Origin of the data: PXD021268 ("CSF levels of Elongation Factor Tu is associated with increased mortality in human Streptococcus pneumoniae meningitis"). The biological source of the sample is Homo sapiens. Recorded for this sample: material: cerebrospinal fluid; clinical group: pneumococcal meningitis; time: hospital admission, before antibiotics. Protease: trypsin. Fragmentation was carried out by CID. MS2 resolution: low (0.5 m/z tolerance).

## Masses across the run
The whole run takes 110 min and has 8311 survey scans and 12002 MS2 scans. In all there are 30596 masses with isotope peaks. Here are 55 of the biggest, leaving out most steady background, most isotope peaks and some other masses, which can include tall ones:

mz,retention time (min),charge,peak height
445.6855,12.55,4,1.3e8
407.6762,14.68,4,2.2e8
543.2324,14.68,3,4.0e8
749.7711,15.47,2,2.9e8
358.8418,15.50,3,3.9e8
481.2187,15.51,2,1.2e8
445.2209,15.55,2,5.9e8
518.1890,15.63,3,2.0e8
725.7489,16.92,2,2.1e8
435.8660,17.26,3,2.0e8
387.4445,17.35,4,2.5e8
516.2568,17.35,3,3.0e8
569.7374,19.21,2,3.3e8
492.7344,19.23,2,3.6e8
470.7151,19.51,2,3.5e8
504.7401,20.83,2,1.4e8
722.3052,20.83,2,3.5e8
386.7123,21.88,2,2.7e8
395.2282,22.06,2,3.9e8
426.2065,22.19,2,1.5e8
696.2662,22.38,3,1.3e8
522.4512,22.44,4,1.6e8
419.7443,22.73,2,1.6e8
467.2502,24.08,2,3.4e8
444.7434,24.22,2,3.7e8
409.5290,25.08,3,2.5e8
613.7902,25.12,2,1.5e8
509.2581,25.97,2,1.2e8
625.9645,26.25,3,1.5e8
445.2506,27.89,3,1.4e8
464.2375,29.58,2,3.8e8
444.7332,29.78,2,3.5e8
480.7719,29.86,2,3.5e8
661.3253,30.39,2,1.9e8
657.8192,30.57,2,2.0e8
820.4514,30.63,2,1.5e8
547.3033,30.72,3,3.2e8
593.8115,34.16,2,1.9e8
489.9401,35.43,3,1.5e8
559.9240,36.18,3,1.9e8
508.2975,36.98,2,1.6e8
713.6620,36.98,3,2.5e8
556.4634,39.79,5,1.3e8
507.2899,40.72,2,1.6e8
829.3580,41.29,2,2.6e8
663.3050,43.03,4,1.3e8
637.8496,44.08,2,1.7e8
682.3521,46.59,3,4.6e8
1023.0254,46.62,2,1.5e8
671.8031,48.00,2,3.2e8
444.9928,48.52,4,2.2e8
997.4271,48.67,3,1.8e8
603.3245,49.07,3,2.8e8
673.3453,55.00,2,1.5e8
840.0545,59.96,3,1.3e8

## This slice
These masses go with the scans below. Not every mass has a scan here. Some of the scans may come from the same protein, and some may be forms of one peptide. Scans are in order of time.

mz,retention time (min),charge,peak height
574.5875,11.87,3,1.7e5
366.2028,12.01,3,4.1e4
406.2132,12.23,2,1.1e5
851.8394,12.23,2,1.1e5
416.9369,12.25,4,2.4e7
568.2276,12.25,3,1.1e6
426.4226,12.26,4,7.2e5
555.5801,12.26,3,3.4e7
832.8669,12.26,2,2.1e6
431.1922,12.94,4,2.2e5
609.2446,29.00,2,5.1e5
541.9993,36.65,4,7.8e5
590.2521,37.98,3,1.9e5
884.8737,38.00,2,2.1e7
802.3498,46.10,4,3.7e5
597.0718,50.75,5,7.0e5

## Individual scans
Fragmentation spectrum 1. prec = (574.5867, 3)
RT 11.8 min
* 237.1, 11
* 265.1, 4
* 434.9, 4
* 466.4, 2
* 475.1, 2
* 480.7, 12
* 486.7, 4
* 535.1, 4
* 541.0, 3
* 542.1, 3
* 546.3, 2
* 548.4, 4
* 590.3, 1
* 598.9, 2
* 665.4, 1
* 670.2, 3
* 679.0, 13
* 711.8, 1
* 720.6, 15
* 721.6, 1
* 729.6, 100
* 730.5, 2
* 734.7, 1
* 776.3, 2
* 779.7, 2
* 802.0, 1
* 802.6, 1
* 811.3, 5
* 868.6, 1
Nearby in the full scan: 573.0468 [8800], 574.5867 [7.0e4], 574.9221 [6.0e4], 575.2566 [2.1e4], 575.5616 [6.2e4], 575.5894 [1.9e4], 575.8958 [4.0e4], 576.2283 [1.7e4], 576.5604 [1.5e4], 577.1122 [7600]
Fragment ions:
mz,ion
546.3,y(5)
868.6,y(7)
434.9,y(7)++
679.0,y(11)++
729.6,y(12)++
811.3,y(13)++
541.0,y(13)+++
265.1,b(2)
720.6,y(12)-H2O++
480.7,y(12)-H2O+++
237.1,a(2)
Peptide: TYTC(cam)NVDH(cam)KPSNTK (prob. 0.60); TYTC(cam)NVDHK(cam)PSNTK (prob. 0.10)
The doubt is over which residue is modified.
Protein: Immunoglobulin heavy constant gamma 4 (IGHG4, P01861) (or a close relative), if the peptide is right

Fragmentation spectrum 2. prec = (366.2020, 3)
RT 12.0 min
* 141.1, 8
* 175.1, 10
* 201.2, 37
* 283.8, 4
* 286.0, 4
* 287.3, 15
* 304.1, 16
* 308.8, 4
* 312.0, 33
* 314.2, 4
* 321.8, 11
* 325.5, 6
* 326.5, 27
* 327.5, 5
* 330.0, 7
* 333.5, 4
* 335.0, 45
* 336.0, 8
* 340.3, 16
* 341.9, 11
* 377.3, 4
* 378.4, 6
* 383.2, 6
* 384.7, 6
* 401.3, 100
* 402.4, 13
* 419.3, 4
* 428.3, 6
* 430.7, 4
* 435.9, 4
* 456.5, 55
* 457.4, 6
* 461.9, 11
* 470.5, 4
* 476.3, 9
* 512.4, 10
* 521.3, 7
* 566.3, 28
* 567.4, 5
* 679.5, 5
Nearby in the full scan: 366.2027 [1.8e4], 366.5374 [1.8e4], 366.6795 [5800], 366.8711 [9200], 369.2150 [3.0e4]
Fragment ions:
mz,ion
175.1,y(1)
401.3,y(3)
201.2,y(3)++
456.5,y(8)++
461.9,b(9)++
383.2,y(3)-H2O
566.3,b(6)-NH3
402.4,y(3) iso1
567.4,b(6)-NH3 iso1
Peptide: LARGQGLEPR (prob. 0.50); PQNLLINER (prob. 0.10)
The fragments do not clearly separate these candidates.
Protein: Hydrocephalus-inducing protein homolog (HYDIN, Q4G0P3), if the peptide is right

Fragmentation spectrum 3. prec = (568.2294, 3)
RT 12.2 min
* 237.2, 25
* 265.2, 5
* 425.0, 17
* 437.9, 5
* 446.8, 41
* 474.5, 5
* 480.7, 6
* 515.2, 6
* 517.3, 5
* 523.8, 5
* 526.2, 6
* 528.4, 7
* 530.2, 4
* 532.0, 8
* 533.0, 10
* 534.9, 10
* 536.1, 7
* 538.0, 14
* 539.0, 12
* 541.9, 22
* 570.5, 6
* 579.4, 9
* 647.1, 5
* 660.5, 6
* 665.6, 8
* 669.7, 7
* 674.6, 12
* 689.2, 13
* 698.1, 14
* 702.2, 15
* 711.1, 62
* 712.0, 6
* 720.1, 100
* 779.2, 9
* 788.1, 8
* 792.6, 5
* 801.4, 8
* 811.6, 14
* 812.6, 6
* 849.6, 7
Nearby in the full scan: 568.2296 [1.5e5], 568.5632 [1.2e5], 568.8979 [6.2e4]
Fragment ions:
mz,ion
674.6,y(6)
811.6,y(7)
532.0,y(9)++
720.1,y(12)++
801.4,y(13)++
534.9,y(13)+++
265.2,b(2)
526.2,b(4)
515.2,b(8)++
579.4,b(9)++
779.2,b(13)++
711.1,y(12)-H2O++
237.2,a(2)
446.8,b(7)++ or y(11)+++
812.6,y(7) iso1
Peptide: TYTC(cam)NVDHKPSNTK with a calcium ion in place of two protons (+37.947 Da); the site is not settled (prob. 0.90)
Protein: Immunoglobulin heavy constant gamma 4 (IGHG4, P01861) (or a close relative)

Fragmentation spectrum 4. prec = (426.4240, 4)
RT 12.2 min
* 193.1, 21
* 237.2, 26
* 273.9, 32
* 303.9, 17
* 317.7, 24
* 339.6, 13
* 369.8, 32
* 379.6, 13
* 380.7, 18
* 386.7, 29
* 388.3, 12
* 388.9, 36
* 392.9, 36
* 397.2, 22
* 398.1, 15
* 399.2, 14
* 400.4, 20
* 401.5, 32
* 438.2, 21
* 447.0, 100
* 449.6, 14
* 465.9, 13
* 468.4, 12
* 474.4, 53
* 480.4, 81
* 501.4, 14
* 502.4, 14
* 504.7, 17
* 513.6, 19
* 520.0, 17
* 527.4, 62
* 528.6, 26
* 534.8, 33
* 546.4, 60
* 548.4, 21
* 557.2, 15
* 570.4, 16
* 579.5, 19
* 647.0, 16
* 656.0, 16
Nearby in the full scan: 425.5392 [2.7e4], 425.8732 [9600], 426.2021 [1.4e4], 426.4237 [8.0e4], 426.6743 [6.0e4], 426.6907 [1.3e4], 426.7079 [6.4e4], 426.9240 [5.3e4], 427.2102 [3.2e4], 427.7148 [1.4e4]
Fragment ions:
mz,ion
546.4,y(5)
273.9,y(5)++
480.4,y(12)+++
534.8,y(13)+++
579.5,b(9)++
570.4,b(9)-H2O++
447.0,b(7)++ or y(11)+++
Peptide: TYTC(cam)NVDHKPSNTK with a calcium ion in place of two protons (+37.947 Da); the site is not settled (prob. 0.90)
Protein: Immunoglobulin heavy constant gamma 4 (IGHG4, P01861) (or a close relative)

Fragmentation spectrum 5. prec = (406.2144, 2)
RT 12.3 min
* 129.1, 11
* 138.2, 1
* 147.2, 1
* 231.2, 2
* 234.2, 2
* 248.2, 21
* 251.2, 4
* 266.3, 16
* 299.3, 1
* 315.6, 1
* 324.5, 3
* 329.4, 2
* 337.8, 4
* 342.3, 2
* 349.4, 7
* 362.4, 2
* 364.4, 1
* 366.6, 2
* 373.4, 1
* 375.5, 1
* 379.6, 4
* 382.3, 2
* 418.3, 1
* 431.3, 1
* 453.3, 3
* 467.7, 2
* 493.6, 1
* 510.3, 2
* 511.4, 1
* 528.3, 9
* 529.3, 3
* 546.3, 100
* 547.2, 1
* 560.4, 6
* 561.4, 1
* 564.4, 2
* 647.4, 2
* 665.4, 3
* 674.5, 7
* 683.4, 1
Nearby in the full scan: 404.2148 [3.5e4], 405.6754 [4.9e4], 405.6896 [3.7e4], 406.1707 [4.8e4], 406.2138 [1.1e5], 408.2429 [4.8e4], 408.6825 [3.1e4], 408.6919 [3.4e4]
Fragment ions:
mz,ion
546.3,y(5)
674.5,y(6)
337.8,y(6)++
266.3,b(2)
665.4,b(6)
129.1,y(1)-H2O
231.2,y(2)-NH3
528.3,y(5)-H2O
248.2,y(2) or b(2)-H2O
547.2,y(5) iso1
Peptide: HKPSNTK (prob. 0.99)
Protein: Immunoglobulin gamma-1 heavy chain (P0DOX5) (or a close relative)

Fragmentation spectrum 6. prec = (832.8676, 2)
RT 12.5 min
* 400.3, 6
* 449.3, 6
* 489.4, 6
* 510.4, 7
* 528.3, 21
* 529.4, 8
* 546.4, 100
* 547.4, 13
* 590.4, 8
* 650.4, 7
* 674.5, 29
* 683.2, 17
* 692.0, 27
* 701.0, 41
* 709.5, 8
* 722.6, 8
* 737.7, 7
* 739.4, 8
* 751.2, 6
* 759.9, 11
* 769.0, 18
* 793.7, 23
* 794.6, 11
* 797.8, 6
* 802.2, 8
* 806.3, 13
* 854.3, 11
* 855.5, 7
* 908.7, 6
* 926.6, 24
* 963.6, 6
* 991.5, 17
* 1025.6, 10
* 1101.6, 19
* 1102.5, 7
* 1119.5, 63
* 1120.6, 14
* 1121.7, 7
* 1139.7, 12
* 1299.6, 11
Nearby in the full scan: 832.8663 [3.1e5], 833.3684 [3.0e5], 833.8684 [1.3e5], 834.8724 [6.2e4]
Relative to scan 3, this peptide measures about 37.95 Da lighter. Recurring here: that scan's y(6). Moved by the same mass, divided by the ion's charge: scan 3's b(13)++ to 759.9, y(12)++ to 701.0.
Fragment ions:
mz,ion
449.3,y(4)
546.4,y(5)
674.5,y(6)
926.6,y(8)
1025.6,y(9)
1139.7,y(10)
1299.6,y(11)
650.4,y(11)++
701.0,y(12)++
739.4,b(6)
854.3,b(7)
991.5,b(8)
1119.5,b(9)
709.5,b(12)++
759.9,b(13)++
528.3,y(5)-H2O
908.7,y(8)-H2O
692.0,y(12)-H2O++
1101.6,b(9)-H2O
963.6,a(8)
529.4,y(5)-H2O iso1
547.4,y(5) iso1
855.5,b(7) iso1
1120.6,b(9) iso1
Peptide: TYTC(cam)NVDHKPSNTK (prob. 0.99)
Protein: Immunoglobulin heavy constant gamma 4 (IGHG4, P01861) (or a close relative)

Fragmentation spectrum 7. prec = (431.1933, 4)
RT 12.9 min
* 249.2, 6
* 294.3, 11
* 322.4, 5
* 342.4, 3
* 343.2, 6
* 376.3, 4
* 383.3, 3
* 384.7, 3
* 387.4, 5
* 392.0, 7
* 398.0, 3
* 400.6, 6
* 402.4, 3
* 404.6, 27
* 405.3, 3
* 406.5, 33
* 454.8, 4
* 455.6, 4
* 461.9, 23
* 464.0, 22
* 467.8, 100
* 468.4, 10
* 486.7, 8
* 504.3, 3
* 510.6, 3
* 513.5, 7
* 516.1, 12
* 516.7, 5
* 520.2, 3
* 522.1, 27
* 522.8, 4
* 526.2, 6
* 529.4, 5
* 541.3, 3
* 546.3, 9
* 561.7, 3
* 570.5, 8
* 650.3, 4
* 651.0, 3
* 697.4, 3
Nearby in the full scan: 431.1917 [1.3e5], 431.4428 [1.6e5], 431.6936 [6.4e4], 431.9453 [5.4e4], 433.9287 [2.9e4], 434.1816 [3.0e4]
Fragment ions:
mz,ion
546.3,y(5)
406.5,y(7)++
464.0,y(8)++
650.3,y(11)++
467.8,y(12)+++
522.1,y(13)+++
294.3,a(2)
461.9,y(12)-H2O+++ or y(12)-NH3+++
Peptide: (cam)-TYTC(cam)NVDHKPSNTK (prob. 0.65)
Protein: Immunoglobulin heavy constant gamma 4 (IGHG4, P01861) (or a close relative), if the peptide is right

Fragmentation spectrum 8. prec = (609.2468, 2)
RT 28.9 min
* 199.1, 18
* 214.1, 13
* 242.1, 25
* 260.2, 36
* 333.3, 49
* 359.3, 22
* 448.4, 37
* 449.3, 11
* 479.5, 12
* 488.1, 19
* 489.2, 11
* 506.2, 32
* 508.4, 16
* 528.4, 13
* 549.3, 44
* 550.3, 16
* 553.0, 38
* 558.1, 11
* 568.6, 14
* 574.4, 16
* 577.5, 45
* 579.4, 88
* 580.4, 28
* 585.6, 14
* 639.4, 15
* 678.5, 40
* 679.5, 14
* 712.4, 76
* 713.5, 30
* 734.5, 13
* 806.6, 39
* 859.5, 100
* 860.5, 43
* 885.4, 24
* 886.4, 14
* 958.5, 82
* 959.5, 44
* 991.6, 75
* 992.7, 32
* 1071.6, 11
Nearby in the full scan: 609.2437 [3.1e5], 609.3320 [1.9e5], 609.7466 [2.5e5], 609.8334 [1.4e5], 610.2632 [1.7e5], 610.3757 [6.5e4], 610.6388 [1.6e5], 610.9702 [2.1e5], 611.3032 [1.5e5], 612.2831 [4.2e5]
Fragment ions:
mz,ion
333.3,y(2)
448.4,y(3)
549.3,y(4)
712.4,y(5)
859.5,y(6)
958.5,y(7)
260.2,b(2)
359.3,b(3)
506.2,b(4)
885.4,b(7)
1071.6,b(8)
528.4,y(8)-H2O++
242.1,b(2)-H2O
449.3,y(3) iso1
550.3,y(4) iso1
713.5,y(5) iso1
860.5,y(6) iso1
886.4,b(7) iso1
959.5,y(7) iso1
Peptide: (cam)-SDVM(ox)YTDWK (prob. 0.35); SD(cam)VM(ox)YTDWK (prob. 0.30)
The doubt is over which residue is modified.
Protein: Alpha-1-acid glycoprotein 2 (ORM2, P19652), if the peptide is right

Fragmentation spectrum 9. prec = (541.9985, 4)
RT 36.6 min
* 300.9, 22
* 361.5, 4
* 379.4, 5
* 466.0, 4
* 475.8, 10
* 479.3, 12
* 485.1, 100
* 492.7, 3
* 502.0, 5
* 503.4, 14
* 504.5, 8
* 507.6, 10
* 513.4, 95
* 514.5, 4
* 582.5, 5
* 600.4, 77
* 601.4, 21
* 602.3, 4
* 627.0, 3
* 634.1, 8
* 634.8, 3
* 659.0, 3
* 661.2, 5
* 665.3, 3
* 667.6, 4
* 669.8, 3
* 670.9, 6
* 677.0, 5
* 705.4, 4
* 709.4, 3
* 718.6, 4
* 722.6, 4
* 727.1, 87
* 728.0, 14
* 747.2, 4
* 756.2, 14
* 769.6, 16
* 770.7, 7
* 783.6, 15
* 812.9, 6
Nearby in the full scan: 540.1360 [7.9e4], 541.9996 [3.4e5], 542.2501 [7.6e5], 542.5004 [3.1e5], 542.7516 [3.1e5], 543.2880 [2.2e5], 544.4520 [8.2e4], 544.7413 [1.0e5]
Fragment ions:
mz,ion
503.4,y(4)
600.4,y(5)
300.9,y(5)++
756.2,y(13)++
379.4,b(3)
727.1,b(12)++
783.6,b(13)++
601.4,y(5) iso1
Peptide: HQLYIDETVNSNIPTNLR with a calcium ion in place of two protons (+37.947 Da); the site is not settled (prob. 0.40)
Protein: Fibrinogen beta chain (FGB, P02675), if the peptide is right

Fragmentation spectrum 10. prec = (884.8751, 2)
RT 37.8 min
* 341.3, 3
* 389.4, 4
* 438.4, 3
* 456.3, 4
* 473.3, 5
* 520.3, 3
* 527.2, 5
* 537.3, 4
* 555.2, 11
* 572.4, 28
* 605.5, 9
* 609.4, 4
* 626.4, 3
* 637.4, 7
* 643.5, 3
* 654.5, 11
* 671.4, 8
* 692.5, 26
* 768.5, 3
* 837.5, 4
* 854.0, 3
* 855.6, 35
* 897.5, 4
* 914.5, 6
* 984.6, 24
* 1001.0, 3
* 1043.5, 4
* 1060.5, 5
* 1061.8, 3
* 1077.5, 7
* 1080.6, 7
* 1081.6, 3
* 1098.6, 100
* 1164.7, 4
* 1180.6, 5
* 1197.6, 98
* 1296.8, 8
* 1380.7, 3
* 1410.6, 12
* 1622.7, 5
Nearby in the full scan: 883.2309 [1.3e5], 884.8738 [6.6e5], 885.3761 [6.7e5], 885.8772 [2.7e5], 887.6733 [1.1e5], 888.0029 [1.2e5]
Fragment ions:
mz,ion
389.4,y(3)
605.5,y(5)
692.5,y(6)
855.6,y(7)
984.6,y(8)
1098.6,y(9)
1197.6,y(10)
1296.8,y(11)
1410.6,y(12)
473.3,b(4)
572.4,b(5)
671.4,b(6)
914.5,b(8)
1077.5,b(9)
1164.7,b(10)
1380.7,b(12)
1622.7,b(14)
837.5,y(7)-H2O
1080.6,y(9)-H2O
1180.6,y(10)-NH3
341.3,b(3)-H2O
456.3,b(4)-NH3
555.2,b(5)-NH3
654.5,b(6)-NH3
768.5,b(7)-NH3
897.5,b(8)-NH3
1060.5,b(9)-NH3
643.5,a(6)
Peptide: DNENVVNEYSSELEK (prob. 0.99)
Protein: Fibrinogen beta chain (FGB, P02675)

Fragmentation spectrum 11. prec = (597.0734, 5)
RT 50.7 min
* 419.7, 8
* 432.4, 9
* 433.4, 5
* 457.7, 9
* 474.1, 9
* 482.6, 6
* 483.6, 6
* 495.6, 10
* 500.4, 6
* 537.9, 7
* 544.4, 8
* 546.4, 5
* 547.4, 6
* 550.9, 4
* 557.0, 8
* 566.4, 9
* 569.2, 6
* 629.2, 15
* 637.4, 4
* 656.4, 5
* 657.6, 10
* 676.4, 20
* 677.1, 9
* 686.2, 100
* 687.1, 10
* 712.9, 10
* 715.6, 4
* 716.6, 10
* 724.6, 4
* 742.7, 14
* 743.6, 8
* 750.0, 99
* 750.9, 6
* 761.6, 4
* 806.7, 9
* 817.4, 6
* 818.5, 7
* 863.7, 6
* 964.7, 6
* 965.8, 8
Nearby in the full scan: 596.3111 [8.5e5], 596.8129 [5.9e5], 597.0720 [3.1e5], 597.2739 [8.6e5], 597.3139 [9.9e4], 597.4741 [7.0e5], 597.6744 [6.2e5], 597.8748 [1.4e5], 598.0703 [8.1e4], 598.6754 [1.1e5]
Fragment ions:
mz,ion
566.4,y(5)
657.6,y(12)++
686.2,y(13)++
457.7,y(13)+++
742.7,y(14)++
495.6,y(14)+++
750.0,b(13)++
806.7,b(14)++
677.1,y(13)-H2O++
544.4,y(15)+++ or b(10)++
Peptide: YGPPC(cam)PSC(cam)PAPEFLGGPSVFLFPPKPK + a calcium ion in place of two protons (+37.947 Da) (site open) (prob. 0.40)
Protein: Immunoglobulin heavy constant gamma 4 (IGHG4, P01861), if the peptide is right

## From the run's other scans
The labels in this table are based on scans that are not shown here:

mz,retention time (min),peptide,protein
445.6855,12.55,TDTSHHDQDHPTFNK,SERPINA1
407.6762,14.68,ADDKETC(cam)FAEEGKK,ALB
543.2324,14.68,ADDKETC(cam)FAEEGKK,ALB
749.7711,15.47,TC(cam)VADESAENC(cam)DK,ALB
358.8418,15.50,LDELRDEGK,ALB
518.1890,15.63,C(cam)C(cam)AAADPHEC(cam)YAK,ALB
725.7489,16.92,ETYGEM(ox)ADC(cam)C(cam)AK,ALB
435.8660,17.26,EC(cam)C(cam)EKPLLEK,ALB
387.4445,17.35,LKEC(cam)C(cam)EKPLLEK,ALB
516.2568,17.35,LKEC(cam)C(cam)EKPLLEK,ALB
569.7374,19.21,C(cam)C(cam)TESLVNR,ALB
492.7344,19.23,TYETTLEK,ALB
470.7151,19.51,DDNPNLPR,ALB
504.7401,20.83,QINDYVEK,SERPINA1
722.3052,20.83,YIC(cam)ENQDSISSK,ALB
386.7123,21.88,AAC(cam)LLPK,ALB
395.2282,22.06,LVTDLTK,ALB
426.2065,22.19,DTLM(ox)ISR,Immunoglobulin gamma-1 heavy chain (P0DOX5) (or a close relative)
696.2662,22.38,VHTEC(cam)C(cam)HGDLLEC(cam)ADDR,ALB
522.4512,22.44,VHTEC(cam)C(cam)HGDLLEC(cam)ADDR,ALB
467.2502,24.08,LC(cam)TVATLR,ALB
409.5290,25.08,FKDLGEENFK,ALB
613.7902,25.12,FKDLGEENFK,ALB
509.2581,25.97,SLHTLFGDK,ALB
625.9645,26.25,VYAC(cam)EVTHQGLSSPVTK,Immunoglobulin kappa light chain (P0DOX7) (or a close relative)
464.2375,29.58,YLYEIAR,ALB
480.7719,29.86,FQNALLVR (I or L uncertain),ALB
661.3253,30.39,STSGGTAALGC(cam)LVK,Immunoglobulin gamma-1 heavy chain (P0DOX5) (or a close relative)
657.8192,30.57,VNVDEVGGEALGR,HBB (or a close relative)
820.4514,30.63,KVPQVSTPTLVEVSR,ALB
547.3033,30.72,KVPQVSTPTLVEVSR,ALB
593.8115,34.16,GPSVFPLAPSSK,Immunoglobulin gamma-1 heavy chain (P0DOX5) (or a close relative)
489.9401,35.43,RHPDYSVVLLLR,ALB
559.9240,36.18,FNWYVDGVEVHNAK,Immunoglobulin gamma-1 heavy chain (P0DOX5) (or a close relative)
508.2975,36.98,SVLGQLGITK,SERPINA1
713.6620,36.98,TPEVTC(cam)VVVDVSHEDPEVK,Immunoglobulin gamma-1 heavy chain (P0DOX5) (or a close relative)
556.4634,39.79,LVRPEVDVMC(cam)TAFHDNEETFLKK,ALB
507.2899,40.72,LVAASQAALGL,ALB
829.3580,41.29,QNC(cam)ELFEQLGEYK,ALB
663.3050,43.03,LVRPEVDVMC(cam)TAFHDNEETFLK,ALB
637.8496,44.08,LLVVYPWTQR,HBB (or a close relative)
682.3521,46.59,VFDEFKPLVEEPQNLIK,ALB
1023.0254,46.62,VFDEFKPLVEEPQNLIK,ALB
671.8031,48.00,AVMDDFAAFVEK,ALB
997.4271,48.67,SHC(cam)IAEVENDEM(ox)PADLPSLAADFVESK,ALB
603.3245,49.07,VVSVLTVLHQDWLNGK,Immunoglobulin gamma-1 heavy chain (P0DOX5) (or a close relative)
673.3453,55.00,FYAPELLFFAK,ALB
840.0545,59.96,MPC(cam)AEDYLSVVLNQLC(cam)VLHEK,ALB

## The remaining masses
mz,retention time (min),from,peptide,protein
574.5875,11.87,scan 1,TYTC(cam)NVDH(cam)KPSNTK (uncertain),"IGHG4 (or a close relative), if the peptide is right"
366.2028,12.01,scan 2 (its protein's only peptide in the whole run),LARGQGLEPR (uncertain),"HYDIN, if the peptide is right (rests on one peptide)"
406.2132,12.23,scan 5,HKPSNTK,Immunoglobulin gamma-1 heavy chain (P0DOX5) (or a close relative)
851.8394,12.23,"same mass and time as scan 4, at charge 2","TYTC(cam)NVDHKPSNTK plus a calcium ion in place of two protons (+37.947 Da), site not determined",IGHG4 (or a close relative)
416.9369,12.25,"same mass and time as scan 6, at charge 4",TYTC(cam)NVDHKPSNTK,IGHG4 (or a close relative)
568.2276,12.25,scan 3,TYTC(cam)NVDHKPSNTK with a calcium ion in place of two protons (+37.947 Da) (unlocalised),IGHG4 (or a close relative)
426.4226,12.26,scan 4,"TYTC(cam)NVDHKPSNTK, carrying a calcium ion in place of two protons (+37.947 Da) at an undetermined site",IGHG4 (or a close relative)
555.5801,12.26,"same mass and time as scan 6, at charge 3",TYTC(cam)NVDHKPSNTK,IGHG4 (or a close relative)
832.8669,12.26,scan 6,TYTC(cam)NVDHKPSNTK,IGHG4 (or a close relative)
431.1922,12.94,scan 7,(cam)-TYTC(cam)NVDHKPSNTK (uncertain),"IGHG4 (or a close relative), if the peptide is right"
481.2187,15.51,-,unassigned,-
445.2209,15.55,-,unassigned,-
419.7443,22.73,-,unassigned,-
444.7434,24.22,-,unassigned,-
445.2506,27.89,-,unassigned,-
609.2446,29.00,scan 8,(cam)-SDVM(ox)YTDWK (only a guess),"ORM2, if the peptide is right"
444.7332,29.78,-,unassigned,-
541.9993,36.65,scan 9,"HQLYIDETVNSNIPTNLR, carrying a calcium ion in place of two protons (+37.947 Da) at an undetermined site (only a guess)","FGB, if the peptide is right"
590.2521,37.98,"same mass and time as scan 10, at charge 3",DNENVVNEYSSELEK,FGB
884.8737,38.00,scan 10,DNENVVNEYSSELEK,FGB
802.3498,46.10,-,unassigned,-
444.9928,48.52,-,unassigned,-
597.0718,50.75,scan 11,YGPPC(cam)PSC(cam)PAPEFLGGPSVFLFPPKPK with a calcium ion in place of two protons (+37.947 Da); the site is not settled (only a guess),"IGHG4, if the peptide is right"